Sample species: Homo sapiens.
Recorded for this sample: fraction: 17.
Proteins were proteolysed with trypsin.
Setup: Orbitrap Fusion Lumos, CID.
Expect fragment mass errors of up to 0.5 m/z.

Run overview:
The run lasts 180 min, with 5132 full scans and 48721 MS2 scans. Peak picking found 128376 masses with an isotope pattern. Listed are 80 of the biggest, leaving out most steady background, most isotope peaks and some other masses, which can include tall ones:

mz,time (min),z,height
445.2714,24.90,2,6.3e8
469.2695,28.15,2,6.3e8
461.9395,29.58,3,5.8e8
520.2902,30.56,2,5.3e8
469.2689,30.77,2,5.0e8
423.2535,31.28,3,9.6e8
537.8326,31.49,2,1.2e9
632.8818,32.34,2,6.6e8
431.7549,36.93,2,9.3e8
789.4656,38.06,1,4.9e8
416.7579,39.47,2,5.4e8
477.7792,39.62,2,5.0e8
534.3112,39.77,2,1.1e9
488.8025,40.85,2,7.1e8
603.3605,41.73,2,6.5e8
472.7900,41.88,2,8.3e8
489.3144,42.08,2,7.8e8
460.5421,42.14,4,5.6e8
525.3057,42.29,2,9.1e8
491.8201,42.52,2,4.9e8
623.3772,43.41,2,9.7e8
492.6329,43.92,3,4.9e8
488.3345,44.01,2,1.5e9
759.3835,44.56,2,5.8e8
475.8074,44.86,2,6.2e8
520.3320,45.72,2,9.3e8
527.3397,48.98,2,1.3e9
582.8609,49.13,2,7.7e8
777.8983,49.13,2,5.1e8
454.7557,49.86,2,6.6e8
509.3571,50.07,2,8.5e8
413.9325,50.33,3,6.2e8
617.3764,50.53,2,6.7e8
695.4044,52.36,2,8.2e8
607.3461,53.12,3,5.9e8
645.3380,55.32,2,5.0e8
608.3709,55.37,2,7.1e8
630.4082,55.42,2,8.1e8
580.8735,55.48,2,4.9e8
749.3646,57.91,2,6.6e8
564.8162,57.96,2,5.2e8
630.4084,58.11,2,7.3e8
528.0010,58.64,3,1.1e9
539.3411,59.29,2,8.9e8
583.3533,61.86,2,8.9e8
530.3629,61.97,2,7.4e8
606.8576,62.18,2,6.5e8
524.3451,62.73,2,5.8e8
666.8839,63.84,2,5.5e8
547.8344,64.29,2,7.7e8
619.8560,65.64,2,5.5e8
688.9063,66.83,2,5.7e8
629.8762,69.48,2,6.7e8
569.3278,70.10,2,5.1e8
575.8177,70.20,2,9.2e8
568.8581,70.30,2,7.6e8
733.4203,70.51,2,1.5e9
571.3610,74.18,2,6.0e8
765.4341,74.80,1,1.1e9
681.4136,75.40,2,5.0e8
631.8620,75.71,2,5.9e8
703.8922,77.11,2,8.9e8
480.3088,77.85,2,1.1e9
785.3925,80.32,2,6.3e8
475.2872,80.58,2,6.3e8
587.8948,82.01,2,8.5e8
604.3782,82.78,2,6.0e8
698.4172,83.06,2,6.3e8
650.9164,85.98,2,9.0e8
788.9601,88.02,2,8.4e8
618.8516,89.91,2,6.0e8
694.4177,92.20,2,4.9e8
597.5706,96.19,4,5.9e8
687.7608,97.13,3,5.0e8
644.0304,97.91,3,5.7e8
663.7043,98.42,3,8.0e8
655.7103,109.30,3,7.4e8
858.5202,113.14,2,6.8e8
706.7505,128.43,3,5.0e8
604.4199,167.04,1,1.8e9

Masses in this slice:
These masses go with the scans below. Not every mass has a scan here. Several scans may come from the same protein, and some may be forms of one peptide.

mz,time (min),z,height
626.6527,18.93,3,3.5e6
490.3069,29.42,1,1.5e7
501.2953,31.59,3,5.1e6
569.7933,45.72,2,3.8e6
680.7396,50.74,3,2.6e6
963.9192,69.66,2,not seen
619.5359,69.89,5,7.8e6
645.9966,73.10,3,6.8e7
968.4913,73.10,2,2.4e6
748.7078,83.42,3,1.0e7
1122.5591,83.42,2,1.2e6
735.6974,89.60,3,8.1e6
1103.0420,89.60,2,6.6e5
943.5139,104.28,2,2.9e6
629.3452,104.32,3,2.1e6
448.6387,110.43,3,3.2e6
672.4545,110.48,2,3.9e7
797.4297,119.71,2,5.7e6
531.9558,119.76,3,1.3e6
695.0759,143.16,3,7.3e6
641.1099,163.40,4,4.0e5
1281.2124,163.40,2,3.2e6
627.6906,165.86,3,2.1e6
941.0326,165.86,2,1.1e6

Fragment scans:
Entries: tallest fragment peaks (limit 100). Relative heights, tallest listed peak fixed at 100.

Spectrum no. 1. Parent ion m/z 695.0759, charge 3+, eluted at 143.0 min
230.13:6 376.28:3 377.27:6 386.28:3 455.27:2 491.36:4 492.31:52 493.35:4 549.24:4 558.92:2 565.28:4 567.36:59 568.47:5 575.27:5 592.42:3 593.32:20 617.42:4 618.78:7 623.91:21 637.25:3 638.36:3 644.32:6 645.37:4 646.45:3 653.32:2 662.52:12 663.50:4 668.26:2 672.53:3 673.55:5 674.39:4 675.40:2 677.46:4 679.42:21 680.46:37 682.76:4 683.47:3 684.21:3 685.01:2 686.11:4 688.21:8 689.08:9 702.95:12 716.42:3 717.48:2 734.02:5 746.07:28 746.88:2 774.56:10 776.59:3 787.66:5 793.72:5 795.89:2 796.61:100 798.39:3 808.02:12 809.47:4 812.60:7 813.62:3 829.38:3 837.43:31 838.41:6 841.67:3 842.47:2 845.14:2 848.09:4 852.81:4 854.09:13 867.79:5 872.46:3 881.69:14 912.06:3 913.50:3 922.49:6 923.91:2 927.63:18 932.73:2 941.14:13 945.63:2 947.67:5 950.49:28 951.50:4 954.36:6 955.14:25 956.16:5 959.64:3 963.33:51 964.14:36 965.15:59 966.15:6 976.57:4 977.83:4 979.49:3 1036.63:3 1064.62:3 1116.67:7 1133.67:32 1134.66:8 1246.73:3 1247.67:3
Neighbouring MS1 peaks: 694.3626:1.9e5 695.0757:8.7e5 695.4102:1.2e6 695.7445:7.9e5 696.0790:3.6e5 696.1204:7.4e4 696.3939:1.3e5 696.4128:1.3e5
Proposed peptide: (tmt)-FDTPFLPK(tmt)PLFFR - 0.99
Protein: Ribosomal RNA processing protein 1 homolog B (RRP1B, Q14684)
Explained peaks: 796.61 [y11++]; 567.36 [y7++]; 492.31 [b2]; 1133.67 [y7]; 837.43 [b5]; 746.07 [y10++]; 950.49 [b6]; 955.14 [b12++]; 679.42 [y5]; 623.91 [y8++]; 593.32 [b3]; 881.69 [b11++]; 854.09 [y12++]; 808.02 [b10++]; 702.95 [b8++]; 1134.66 [y7 M+1]; 838.41 [b5 M+1]; 377.27 [b1]; 575.27 [b3-H2O]; 951.50 [b6 M+1]; 493.35 [b2 M+1]; 1036.63 [y6]; 1246.73 [y8]; 1247.67 [y8 M+1]

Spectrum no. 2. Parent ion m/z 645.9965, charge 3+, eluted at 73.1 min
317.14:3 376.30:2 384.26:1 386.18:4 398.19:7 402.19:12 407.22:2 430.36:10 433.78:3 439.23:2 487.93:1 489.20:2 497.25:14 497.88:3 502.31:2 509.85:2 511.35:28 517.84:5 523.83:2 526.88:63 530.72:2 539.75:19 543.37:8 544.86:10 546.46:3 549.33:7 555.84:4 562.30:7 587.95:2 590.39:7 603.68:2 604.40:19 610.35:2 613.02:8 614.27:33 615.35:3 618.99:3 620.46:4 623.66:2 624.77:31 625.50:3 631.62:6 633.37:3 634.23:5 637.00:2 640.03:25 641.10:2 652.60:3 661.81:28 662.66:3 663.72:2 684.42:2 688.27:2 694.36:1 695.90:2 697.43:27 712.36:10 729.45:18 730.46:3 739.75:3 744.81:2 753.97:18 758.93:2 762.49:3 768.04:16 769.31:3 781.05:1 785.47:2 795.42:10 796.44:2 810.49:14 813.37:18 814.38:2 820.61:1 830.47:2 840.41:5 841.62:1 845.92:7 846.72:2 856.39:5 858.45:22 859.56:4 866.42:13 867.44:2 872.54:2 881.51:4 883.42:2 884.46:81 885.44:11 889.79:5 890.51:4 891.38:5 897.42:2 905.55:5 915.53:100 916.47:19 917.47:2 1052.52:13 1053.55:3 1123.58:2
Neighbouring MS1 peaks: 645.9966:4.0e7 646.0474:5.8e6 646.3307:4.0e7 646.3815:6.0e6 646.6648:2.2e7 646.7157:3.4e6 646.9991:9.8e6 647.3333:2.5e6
Proposed peptide: (tmt)-GDFYTAHGEDALLAAR - 0.99
Protein: DNA mismatch repair protein Msh2 (MSH2, P43246)
Explained peaks: 915.53 [y9]; 884.46 [b6]; 526.88 [y10++]; 614.27 [y6]; 511.35 [b7++]; 661.81 [b10++]; 697.43 [b11++]; 640.03 [parent-H2O+++]; 858.45 [y8]; 539.75 [b8++]; 916.47 [y9 M+1]; 604.40 [b9++]; 813.37 [b5]; 729.45 [y7]; 753.97 [b12++]; 768.04 [y14++]; 810.49 [b13++]; 1052.52 [y10]; 866.42 [b6-H2O]; 402.19 [b2]; 885.44 [b6 M+1]; 712.36 [b4]; 430.36 [y4]; 795.42 [b5-H2O]; 543.37 [y5]; 562.30 [y11++]; 845.92 [b14++]; 549.33 [b3]; 859.56 [y8 M+1]; 881.51 [b15++]; 615.35 [y6 M+1]; 317.14 [y3]; 1053.55 [y10 M+1]; 730.46 [y7 M+1]; 796.44 [b5-H2O M+1]; 1123.58 [y11]; 814.38 [b5 M+1]; 867.44 [b6-H2O M+1]

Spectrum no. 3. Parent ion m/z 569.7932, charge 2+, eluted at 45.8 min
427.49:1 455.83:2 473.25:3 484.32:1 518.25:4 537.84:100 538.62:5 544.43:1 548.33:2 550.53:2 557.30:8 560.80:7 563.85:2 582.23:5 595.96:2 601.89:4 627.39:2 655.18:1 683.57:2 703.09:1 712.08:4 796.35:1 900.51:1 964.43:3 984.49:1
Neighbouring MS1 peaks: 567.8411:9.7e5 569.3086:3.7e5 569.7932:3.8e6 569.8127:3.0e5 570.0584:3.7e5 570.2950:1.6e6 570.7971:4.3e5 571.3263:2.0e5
Proposed peptide: (tmt)-LVDM(ox)MER - 0.45 / (tmt)-LVDMM(ox)ER - 0.45
Protein: ATP-dependent RNA helicase DDX3X (DDX3X, O00571) (or a close relative)
Explained peaks, assuming the first: 557.30 [b3]; 560.80 [parent-H2O++]; 582.23 [y4]; 964.43 [b6]

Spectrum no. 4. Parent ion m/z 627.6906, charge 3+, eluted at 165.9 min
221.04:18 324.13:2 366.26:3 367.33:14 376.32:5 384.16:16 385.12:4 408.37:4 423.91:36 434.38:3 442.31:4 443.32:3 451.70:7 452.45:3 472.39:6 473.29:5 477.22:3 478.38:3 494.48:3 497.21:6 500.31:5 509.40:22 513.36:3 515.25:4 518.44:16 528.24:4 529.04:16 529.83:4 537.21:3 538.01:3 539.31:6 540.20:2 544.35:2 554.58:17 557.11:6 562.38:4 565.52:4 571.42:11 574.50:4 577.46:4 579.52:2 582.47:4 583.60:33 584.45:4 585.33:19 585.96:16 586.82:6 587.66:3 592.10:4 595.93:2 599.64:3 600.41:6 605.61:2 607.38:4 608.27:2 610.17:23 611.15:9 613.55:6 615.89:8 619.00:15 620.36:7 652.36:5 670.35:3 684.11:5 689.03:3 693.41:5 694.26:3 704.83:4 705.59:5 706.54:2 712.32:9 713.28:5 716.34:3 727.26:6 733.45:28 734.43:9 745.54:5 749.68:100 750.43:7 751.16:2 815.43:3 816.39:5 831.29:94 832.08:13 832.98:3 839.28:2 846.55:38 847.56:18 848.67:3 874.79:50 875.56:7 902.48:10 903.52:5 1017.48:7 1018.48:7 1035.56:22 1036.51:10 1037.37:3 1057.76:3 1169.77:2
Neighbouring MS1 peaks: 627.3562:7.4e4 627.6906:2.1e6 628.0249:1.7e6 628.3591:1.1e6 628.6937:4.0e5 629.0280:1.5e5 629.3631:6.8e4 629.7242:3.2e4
Proposed peptide: (tmt)-TAAFLLPILSQIYSD - 0.90
Protein: ATP-dependent RNA helicase DDX3X (DDX3X, O00571)
Explained peaks: 749.68 [b12++]; 831.29 [b13++]; 874.79 [b14++]; 846.55 [b6]; 423.91 [b6++]; 733.45 [b5]; 1035.56 [y9]; 585.33 [b9++]; 221.04 [y2]; 847.56 [b6 M+1]; 384.16 [y3]; 529.04 [b8++]; 367.33 [b5++]; 1036.51 [y9 M+1]; 734.43 [b5 M+1]; 712.32 [y6]; 620.36 [b4]; 497.21 [y4]; 713.28 [y6 M+1]; 385.12 [y3 M+1]; 1169.77 [b9]

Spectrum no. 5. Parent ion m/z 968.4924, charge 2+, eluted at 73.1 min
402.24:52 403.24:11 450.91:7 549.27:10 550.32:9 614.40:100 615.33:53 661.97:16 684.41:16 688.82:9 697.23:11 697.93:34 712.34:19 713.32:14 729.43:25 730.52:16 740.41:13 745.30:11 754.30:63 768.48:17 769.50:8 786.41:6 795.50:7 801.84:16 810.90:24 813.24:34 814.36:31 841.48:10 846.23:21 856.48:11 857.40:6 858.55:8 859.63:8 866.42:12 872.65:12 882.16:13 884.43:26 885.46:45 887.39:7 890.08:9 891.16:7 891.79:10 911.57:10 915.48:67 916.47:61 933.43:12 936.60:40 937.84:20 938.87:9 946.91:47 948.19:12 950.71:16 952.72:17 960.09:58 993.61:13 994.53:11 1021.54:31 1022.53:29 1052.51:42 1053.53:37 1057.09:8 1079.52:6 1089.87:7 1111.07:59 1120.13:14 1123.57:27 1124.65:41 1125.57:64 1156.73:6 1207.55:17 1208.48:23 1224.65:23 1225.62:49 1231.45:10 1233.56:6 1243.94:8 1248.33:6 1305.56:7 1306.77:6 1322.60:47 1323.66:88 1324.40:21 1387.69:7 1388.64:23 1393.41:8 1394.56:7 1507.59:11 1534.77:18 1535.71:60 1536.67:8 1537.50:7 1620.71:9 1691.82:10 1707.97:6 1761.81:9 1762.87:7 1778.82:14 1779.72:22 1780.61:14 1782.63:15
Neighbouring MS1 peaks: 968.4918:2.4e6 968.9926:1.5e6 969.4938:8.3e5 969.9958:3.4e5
The same neutral mass as scan 2, at another charge and at about the same time. Shared peaks include scan 2's b6, b10++, y6, y7, y8, y9, y10 and y11.
Proposed peptide: (tmt)-GDFYTAHGEDALLAAR - 0.99
Protein: DNA mismatch repair protein Msh2 (MSH2, P43246)
Explained peaks: 614.40 [y6]; 915.48 [y9]; 615.33 [y6 M+1]; 402.24 [b2]; 1322.60 [b10]; 1052.51 [y10]; 1021.54 [b7]; 1123.57 [y11]; 884.43 [b6]; 729.43 [y7]; 1224.65 [y12]; 712.34 [b4]; 1534.77 [y14]; 1207.55 [b9]; 684.41 [a4]; 661.97 [b10++]; 866.42 [b6-H2O]; 856.48 [a6]; 403.24 [b2 M+1]; 841.48 [y8-NH3]; 549.27 [b3]; 1761.81 [b15]; 858.55 [y8]; 1305.56 [b10-NH3]; 795.50 [b5-H2O]; 1387.69 [y13]; 1762.87 [b15 M+1]

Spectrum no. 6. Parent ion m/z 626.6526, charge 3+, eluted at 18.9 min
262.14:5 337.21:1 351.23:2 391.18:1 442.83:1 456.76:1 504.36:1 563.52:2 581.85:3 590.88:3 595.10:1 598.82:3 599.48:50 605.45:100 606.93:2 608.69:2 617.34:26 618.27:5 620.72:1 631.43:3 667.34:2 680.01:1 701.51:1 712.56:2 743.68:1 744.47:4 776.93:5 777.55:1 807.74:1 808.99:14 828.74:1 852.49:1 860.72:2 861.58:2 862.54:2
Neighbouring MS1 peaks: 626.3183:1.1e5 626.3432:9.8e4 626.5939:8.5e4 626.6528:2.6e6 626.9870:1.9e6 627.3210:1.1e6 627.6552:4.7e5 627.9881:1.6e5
Proposed peptide: (tmt)-NK(tmt)PNM(ox)SDPEESR - 0.99
Protein: Condensin complex subunit 1 (NCAPD2, Q15021)
Explained peaks: 617.34 [y5]; 808.99 [b10++]; 262.14 [y2]; 618.27 [y5 M+1]; 744.47 [b9++]; 631.43 [b7++]; 351.23 [b2++]

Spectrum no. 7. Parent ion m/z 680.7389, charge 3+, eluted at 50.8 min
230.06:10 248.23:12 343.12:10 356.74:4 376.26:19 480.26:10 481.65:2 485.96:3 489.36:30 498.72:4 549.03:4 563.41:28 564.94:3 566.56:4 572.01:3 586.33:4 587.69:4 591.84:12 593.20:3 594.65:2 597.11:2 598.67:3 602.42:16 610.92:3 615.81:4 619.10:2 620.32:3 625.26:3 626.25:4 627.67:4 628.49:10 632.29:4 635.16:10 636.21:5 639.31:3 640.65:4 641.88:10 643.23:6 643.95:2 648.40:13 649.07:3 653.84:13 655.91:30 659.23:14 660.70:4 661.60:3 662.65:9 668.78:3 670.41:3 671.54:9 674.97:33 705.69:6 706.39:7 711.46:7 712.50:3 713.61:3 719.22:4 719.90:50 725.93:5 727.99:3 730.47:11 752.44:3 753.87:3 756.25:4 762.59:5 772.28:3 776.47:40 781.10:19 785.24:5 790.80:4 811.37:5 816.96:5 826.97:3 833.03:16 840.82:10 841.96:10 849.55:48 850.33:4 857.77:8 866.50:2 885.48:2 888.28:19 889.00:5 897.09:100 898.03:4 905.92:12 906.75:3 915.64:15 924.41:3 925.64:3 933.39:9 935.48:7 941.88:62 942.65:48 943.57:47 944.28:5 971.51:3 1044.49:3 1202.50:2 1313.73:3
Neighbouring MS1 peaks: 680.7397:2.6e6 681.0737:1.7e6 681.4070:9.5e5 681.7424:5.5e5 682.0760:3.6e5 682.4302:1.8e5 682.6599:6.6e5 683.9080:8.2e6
Proposed peptide: no confident match

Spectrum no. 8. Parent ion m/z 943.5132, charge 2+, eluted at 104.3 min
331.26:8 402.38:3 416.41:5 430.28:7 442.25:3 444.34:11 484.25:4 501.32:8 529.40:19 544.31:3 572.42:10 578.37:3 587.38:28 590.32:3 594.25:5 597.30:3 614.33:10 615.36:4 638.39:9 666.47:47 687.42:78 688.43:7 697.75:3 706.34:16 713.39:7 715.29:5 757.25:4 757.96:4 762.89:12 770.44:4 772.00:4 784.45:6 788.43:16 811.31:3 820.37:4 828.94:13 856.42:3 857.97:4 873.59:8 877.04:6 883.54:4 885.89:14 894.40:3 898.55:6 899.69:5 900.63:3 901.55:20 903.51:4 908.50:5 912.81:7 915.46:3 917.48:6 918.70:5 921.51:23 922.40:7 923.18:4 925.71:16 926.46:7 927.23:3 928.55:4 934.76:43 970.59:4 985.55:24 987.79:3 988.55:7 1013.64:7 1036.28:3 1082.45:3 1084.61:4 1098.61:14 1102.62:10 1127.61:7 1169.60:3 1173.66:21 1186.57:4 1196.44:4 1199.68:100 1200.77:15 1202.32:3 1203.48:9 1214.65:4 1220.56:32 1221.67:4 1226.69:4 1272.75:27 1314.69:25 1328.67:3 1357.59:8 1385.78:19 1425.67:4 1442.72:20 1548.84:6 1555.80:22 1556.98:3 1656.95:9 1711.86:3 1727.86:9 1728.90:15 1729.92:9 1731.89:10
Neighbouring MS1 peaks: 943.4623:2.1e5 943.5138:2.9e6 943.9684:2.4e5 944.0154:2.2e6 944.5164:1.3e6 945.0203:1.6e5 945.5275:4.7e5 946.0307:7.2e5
Proposed peptide: (tmt)-TLQDTLSNAVIYYR - 0.99
Protein: Kelch repeat and BTB domain-containing protein 4 (KBTBD4, Q9NVX7)
Explained peaks: 1199.68 [y10]; 687.42 [b4]; 934.76 [parent-H2O++]; 1272.75 [b10]; 1314.69 [y11]; 985.55 [y8]; 1555.80 [y13]; 1173.66 [b9]; 1442.72 [y12]; 901.55 [b6]; 1385.78 [b11]; 788.43 [b5]; 1200.77 [y10 M+1]; 1098.61 [y9]; 444.34 [b2]; 572.42 [b3]; 614.33 [y4]; 1102.62 [b8]; 501.32 [y3]; 873.59 [a6]; 331.26 [b1]; 713.39 [y5]; 688.43 [b4 M+1]; 988.55 [b7]; 898.55 [y7]; 784.45 [y6]; 1548.84 [b12]; 416.41 [a2]; 899.69 [y7 M+1]; 770.44 [b5-H2O]; 970.59 [b7-H2O]; 1425.67 [y12-NH3]; 883.54 [b6-H2O]; 1084.61 [b8-H2O]; 615.36 [y4 M+1]; 544.31 [a3]; 1711.86 [b13]; 597.30 [y4-NH3]; 1556.98 [y13 M+1]

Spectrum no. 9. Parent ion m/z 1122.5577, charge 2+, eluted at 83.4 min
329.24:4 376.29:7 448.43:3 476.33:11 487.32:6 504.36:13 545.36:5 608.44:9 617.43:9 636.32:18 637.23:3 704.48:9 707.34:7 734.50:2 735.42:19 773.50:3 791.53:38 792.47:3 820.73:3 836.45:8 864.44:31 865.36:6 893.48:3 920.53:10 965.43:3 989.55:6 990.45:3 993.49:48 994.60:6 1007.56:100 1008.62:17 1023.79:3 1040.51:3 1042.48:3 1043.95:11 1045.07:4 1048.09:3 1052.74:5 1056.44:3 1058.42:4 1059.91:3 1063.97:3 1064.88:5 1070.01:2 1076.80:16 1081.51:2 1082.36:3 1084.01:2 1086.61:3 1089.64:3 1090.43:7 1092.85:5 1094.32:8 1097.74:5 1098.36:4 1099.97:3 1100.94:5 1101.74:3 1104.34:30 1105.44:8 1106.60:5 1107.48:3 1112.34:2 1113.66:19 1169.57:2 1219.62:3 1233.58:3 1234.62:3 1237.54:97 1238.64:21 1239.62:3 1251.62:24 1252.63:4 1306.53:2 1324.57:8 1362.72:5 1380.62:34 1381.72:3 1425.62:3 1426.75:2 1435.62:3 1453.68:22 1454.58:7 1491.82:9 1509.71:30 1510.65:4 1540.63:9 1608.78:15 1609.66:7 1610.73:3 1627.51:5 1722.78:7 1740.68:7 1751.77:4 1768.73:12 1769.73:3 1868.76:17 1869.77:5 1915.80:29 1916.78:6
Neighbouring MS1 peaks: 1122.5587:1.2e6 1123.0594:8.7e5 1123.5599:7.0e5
Proposed peptide: (tmt)-VFC(cam)VEEEDSESSLQK(tmt) - 0.99
Protein: Ribosomal RNA processing protein 1 homolog B (RRP1B, Q14684)
Explained peaks: 1007.56 [y7]; 1237.54 [b8]; 993.49 [b6]; 791.53 [y5]; 1380.62 [y10]; 864.44 [b5]; 1509.71 [y11]; 1915.80 [y14]; 1251.62 [y9]; 1453.68 [b10]; 1238.64 [b8 M+1]; 735.42 [b4]; 1113.66 [parent-H2O++]; 636.32 [b3]; 1008.62 [y7 M+1]; 1868.76 [b14]; 1608.78 [y12]; 504.36 [y2]; 1768.73 [y13]; 476.33 [b2]; 920.53 [y6]; 1540.63 [b11]; 704.48 [y4]; 608.44 [a3]; 617.43 [y3]; 836.45 [a5]; 1324.57 [b9]; 1740.68 [b13]; 1722.78 [b13-H2O]; 1454.58 [b10 M+1]; 376.29 [y1]; 707.34 [a4]; 994.60 [b6 M+1]; 865.36 [b5 M+1]; 487.32 [y2-NH3]; 1916.78 [y14 M+1]; 989.55 [y7-H2O]; 1869.77 [b14 M+1]; 1362.72 [y10-H2O]; 329.24 [b1]; 1252.63 [y9 M+1]; 1510.65 [y11 M+1]; 1751.77 [y13-NH3]; 1219.62 [b8-H2O]; 1234.62 [y9-NH3]; 965.43 [a6]; 773.50 [y5-H2O]; 1435.62 [b10-H2O]; 1425.62 [a10]; 1381.72 [y10 M+1]; 1233.58 [y9-H2O]; 1769.73 [y13 M+1]; 448.43 [a2]; 792.47 [y5 M+1]; 637.23 [b3 M+1]; 1306.53 [b9-H2O]

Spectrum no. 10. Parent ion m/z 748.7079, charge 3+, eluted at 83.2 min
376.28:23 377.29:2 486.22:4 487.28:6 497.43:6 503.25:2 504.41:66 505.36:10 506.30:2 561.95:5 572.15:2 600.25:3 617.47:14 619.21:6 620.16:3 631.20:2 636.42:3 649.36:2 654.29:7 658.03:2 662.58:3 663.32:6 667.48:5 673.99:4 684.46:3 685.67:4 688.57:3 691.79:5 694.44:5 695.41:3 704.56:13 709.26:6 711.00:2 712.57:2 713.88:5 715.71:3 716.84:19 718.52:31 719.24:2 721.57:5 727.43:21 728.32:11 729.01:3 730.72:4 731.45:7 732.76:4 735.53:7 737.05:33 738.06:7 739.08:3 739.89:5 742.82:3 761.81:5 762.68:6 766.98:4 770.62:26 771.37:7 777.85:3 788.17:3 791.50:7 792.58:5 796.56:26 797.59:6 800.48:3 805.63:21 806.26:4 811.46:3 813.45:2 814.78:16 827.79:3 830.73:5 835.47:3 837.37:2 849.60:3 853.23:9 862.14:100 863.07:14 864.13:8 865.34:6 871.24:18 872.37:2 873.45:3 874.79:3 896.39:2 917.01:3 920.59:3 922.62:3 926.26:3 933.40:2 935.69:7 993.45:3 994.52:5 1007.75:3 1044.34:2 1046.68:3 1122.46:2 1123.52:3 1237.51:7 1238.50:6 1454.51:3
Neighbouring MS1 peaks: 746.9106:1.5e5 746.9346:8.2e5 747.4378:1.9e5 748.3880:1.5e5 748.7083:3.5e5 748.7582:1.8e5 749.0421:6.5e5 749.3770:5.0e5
Same neutral mass as scan 9, in a different charge state and at about the same time. The peaks in common include scan 9's b6, b8, y1, y2, y3, y4, y5 and y6.
Proposed peptide: (tmt)-VFC(cam)VEEEDSESSLQK(tmt) - 0.99
Protein: Ribosomal RNA processing protein 1 homolog B (RRP1B, Q14684)
Explained peaks: 862.14 [b13-H2O++]; 504.41 [y2]; 718.52 [b10-H2O++]; 770.62 [b11++]; 376.28 [y1]; 727.43 [b10++]; 871.24 [b13++]; 814.78 [b12++]; 617.47 [y3]; 704.56 [y4]; 505.36 [y2 M+1]; 1237.51 [b8]; 791.50 [y5]; 735.53 [b4]; 1238.50 [b8 M+1]; 792.58 [y5 M+1]; 920.59 [y6]; 993.45 [b6]; 636.42 [b3]; 377.29 [y1 M+1]

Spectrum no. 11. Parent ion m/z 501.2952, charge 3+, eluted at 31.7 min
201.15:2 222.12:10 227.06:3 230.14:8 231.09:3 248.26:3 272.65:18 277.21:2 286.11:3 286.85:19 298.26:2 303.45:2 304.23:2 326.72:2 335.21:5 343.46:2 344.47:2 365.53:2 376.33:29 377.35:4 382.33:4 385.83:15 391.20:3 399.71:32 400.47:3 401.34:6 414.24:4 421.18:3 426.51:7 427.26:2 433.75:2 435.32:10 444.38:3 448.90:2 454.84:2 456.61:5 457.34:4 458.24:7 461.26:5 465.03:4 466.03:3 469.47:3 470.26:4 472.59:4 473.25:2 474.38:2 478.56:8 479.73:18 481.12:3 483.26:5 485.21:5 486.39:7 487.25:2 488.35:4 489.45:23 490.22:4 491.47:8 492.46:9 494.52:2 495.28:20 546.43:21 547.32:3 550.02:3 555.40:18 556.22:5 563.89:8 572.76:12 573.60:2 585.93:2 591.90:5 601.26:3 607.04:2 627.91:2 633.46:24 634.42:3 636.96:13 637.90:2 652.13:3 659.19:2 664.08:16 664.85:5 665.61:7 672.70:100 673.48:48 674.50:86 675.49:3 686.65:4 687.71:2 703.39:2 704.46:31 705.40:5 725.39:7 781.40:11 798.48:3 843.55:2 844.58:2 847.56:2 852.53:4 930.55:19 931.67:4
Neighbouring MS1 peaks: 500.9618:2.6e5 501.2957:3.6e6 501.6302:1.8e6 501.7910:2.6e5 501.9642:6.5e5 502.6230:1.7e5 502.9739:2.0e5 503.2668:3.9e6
Proposed peptide: (tmt)-GREPEASGLK(tmt) - 0.99
Protein: Ribosomal RNA processing protein 1 homolog B (RRP1B, Q14684)
Explained peaks: 399.71 [b5++]; 704.46 [y5]; 376.33 [y1]; 633.46 [y4]; 489.45 [y2]; 546.43 [y3]; 495.28 [parent-H2O+++]; 930.55 [y7]; 286.85 [b3++]; 781.40 [b5-NH3]; 435.32 [b6++]; 222.12 [b2++]; 563.89 [b9++]; 705.40 [y5 M+1]; 377.35 [y1 M+1]; 931.67 [y7 M+1]; 547.32 [y3 M+1]; 798.48 [b5]; 634.42 [y4 M+1]

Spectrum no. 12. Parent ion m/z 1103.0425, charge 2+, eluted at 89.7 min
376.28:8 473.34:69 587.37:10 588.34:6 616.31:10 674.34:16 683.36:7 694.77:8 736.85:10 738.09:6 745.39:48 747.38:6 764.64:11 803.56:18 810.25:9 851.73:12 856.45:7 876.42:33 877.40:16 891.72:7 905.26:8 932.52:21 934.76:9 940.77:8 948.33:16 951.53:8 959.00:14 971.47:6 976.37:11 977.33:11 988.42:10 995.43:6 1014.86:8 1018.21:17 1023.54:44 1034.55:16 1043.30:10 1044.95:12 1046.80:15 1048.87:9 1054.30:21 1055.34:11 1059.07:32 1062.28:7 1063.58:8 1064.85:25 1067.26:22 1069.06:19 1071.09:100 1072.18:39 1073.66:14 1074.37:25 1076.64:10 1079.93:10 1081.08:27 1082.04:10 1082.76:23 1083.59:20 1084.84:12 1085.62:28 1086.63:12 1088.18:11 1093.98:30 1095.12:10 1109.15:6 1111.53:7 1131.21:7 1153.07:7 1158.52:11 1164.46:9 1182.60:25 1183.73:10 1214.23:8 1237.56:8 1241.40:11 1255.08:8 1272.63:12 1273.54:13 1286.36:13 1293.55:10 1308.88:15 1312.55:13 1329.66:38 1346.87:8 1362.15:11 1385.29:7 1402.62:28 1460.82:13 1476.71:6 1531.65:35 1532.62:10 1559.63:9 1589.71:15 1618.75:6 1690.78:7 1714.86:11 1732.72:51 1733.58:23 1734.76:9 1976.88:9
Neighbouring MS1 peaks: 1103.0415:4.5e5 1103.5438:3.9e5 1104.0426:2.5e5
Proposed peptide: (tmt)-GEVTEMFSYEESNPK(tmt) - 0.99
Protein: Signal peptide peptidase (HM13, Q8TCT9)
Explained peaks: 473.34 [y2]; 1732.72 [b13]; 745.39 [b5]; 1023.54 [b7]; 1329.66 [y9]; 1531.65 [b11]; 876.42 [b6]; 1093.98 [parent-H2O++]; 1402.62 [b10]; 1182.60 [y8]; 1733.58 [b13 M+1]; 932.52 [y6]; 803.56 [y5]; 674.34 [y4]; 877.40 [b6 M+1]; 1589.71 [y11]; 1460.82 [y10]; 1273.54 [b9]; 587.37 [y3]; 1183.73 [y8 M+1]; 1532.62 [b11 M+1]; 616.31 [b4]; 376.28 [y1]; 1690.78 [y12]; 995.43 [a7]; 1618.75 [b12]

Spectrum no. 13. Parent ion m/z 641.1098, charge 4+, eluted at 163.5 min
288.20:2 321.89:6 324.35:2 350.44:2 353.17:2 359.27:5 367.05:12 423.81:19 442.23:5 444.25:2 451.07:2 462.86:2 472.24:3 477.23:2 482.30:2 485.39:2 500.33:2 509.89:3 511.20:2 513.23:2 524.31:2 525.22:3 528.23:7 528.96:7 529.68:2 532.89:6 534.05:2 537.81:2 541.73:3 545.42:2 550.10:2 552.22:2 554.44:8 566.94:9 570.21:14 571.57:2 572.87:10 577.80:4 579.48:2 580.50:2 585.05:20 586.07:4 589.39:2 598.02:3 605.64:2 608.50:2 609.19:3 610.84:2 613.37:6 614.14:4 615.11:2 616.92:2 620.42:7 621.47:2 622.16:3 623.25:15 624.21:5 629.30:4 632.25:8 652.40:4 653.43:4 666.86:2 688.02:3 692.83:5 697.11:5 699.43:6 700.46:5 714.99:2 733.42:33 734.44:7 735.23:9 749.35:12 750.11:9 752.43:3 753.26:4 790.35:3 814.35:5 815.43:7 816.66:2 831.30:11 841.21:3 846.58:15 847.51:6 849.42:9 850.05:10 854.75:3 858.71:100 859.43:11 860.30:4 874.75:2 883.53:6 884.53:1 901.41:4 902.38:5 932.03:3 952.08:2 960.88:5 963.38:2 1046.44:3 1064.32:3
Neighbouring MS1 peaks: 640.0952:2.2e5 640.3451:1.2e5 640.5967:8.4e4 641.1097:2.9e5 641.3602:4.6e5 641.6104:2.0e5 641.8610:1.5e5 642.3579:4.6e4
Against scan 4, this peptide measures about 680.36 Da heavier. Shared peaks include scan 4's b4, b5, b6, b6++, b12++ and b13++. Moved by the same mass: that scan's y2 to 901.41 (y9 here).
Proposed peptide: (tmt)-TAAFLLPILSQIYSDGPGEALR - 0.99
Protein: ATP-dependent RNA helicase DDX3X (DDX3X, O00571)
Explained peaks: 858.71 [y16++]; 733.42 [b5]; 423.81 [b6++]; 846.58 [b6]; 749.35 [b12++]; 831.30 [b13++]; 849.42 [y16-H2O++]; 620.42 [b4]; 734.44 [b5 M+1]; 847.51 [b6 M+1]; 699.43 [y7]; 359.27 [y3]; 814.35 [y8]; 901.41 [y9]; 288.20 [y2]; 545.42 [y5]; 621.47 [b4 M+1]

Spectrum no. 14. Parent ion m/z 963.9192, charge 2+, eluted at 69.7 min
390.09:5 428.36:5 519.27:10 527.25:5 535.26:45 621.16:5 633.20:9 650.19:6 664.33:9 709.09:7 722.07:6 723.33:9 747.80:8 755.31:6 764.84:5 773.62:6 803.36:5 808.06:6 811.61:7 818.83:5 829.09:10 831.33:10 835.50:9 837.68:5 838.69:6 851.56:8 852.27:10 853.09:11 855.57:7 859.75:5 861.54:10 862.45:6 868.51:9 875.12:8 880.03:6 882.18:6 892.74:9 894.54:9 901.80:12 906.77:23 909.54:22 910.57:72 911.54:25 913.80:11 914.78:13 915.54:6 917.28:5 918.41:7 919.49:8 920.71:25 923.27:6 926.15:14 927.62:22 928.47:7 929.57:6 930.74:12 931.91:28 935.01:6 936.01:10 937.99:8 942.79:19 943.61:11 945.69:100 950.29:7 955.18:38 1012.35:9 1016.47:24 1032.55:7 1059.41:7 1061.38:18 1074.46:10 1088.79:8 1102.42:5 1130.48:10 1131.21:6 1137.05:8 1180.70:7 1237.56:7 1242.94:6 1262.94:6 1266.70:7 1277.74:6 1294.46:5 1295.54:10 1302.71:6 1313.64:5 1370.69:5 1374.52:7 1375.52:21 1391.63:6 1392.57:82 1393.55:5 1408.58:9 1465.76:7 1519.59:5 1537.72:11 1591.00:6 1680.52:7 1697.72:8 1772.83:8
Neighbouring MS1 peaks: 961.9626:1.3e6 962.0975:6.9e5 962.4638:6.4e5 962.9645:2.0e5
Proposed peptide: (tmt)-C(cam)ENGYYNFDSIC(cam)R - 0.99
Protein: Multiple epidermal growth factor-like domains protein 9 (MEGF9, Q9H1U4)
Explained peaks: 1392.57 [b9]; 535.26 [y4]; 955.18 [parent-H2O++]; 1016.47 [b6]; 1375.52 [b9-NH3]; 1537.72 [y12]; 519.27 [b2]; 1130.48 [b7]; 1074.46 [y8]; 835.50 [b5-H2O]; 633.20 [b3 or y5-NH3]; 1408.58 [y11]; 1237.56 [y9]; 1374.52 [b9-H2O]; 1391.63 [y11-NH3]; 650.19 [y5]; 1393.55 [b9 M+1]; 1519.59 [y12-H2O]

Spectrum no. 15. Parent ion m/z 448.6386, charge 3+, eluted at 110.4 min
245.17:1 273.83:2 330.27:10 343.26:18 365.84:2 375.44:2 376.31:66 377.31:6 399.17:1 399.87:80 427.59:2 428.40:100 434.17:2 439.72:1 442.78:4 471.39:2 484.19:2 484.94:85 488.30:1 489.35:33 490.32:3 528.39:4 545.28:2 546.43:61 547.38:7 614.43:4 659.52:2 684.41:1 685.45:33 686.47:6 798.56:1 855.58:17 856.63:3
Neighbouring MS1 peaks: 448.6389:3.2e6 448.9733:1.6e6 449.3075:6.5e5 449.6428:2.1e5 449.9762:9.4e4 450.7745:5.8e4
Proposed peptide: (tmt)-SALLALGLK(tmt) - 0.99
Protein: Splicing factor 3A subunit 3 (SF3A3, Q12874)
Explained peaks: 428.40 [b7++]; 484.94 [b8++]; 399.87 [b6++]; 376.31 [y1]; 546.43 [y3]; 685.45 [b5]; 489.35 [y2]; 343.26 [b5++]; 855.58 [b7]; 330.27 [y4++]; 547.38 [y3 M+1]; 377.31 [y1 M+1]; 686.47 [b5 M+1]; 442.78 [parent-H2O+++]; 614.43 [b4]; 528.39 [y3-H2O]; 490.32 [y2 M+1]; 856.63 [b7 M+1]; 659.52 [y4]; 798.56 [b6]

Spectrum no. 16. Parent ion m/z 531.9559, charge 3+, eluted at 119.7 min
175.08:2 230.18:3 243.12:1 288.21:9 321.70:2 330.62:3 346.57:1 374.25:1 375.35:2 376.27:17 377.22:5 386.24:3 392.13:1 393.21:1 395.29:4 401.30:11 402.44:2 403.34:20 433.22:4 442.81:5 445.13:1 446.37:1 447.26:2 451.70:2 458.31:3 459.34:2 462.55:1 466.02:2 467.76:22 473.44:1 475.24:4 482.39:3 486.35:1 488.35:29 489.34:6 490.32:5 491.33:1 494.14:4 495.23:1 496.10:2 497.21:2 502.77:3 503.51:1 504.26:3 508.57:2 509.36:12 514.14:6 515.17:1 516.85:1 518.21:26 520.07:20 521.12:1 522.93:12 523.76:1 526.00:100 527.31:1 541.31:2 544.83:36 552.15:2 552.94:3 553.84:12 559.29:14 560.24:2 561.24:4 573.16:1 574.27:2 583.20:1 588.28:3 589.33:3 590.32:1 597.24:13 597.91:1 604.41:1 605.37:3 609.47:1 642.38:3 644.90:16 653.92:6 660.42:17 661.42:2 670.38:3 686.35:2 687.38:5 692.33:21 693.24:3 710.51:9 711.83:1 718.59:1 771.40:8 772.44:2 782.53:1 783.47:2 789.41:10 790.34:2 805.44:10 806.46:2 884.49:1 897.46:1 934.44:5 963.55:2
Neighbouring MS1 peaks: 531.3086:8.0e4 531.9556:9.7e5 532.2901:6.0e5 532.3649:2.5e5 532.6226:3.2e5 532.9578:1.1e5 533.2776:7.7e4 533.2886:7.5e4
Proposed peptide: (tmt)-MAEMLETASILR - 0.99
Protein: DNA mismatch repair protein Msh2 (MSH2, P43246)
Explained peaks: 526.00 [parent-H2O+++]; 544.83 [b8-H2O++]; 488.35 [y4]; 518.21 [b7++]; 467.76 [b6++]; 692.33 [b4]; 403.34 [b5++]; 660.42 [y6]; 644.90 [b10-H2O++]; 559.29 [y5]; 597.24 [b9++]; 553.84 [b8++]; 509.36 [b7-H2O++]; 401.30 [y3]; 789.41 [y7]; 805.44 [b5]; 288.21 [y2]; 710.51 [b11++]; 771.40 [y7-H2O]; 489.34 [y4 M+1]; 653.92 [b10++]; 934.44 [b6]; 395.29 [y7++]; 561.24 [b3]; 693.24 [b4 M+1]; 642.38 [y6-H2O]; 588.28 [b9-H2O++]; 330.62 [y6++]; 451.70 [y8++]; 661.42 [y6 M+1]; 790.34 [y7 M+1]; 402.44 [y3 M+1]; 560.24 [y5 M+1]; 806.46 [b5 M+1]

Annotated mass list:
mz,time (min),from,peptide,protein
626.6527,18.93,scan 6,(tmt)-NK(tmt)PNM(ox)SDPEESR,NCAPD2
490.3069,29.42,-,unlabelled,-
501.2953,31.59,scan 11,(tmt)-GREPEASGLK(tmt),RRP1B
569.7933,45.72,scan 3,(tmt)-LVDM(ox)MER (site uncertain),DDX3X (or a close relative)
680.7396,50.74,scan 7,unlabelled,-
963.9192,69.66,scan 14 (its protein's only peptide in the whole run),(tmt)-C(cam)ENGYYNFDSIC(cam)R,MEGF9 (rests on one peptide)
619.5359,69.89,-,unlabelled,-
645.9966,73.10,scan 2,(tmt)-GDFYTAHGEDALLAAR,MSH2
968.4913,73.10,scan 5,(tmt)-GDFYTAHGEDALLAAR,MSH2
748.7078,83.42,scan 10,(tmt)-VFC(cam)VEEEDSESSLQK(tmt),RRP1B
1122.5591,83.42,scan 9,(tmt)-VFC(cam)VEEEDSESSLQK(tmt),RRP1B
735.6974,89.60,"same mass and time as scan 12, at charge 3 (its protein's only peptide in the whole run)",(tmt)-GEVTEMFSYEESNPK(tmt),HM13 (rests on one peptide)
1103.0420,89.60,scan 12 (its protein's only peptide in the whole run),(tmt)-GEVTEMFSYEESNPK(tmt),HM13 (rests on one peptide)
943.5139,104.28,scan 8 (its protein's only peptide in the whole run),(tmt)-TLQDTLSNAVIYYR,KBTBD4 (rests on one peptide)
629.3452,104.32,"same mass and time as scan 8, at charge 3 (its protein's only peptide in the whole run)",(tmt)-TLQDTLSNAVIYYR,KBTBD4 (rests on one peptide)
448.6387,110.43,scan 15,(tmt)-SALLALGLK(tmt),SF3A3
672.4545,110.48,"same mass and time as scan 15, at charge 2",(tmt)-SALLALGLK(tmt),SF3A3
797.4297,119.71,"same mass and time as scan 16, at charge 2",(tmt)-MAEMLETASILR,MSH2
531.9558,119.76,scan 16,(tmt)-MAEMLETASILR,MSH2
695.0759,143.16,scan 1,(tmt)-FDTPFLPK(tmt)PLFFR,RRP1B
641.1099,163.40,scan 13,(tmt)-TAAFLLPILSQIYSDGPGEALR,DDX3X
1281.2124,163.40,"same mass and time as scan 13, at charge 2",(tmt)-TAAFLLPILSQIYSDGPGEALR,DDX3X
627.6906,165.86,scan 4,(tmt)-TAAFLLPILSQIYSD,DDX3X
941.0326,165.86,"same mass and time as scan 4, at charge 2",(tmt)-TAAFLLPILSQIYSD,DDX3X

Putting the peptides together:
- Scans 1, 9, 10 and 11: 3 peptides of Ribosomal RNA processing protein 1 homolog B (RRP1B, Q14684). These scans cover residues 384-398, 428-437 and 645-657 of its 758 residues.
- Scans 2, 5 and 16: 2 peptides of DNA mismatch repair protein Msh2 (MSH2, P43246). These scans cover residues 40-55 and 726-737 of its 934 residues.
- Scans 3, 4 and 13: 3 peptides of ATP-dependent RNA helicase DDX3X (DDX3X, O00571). These scans cover residues 231-252 and 327-333 of its 662 residues. 1 of the peptides could also come from a close relative.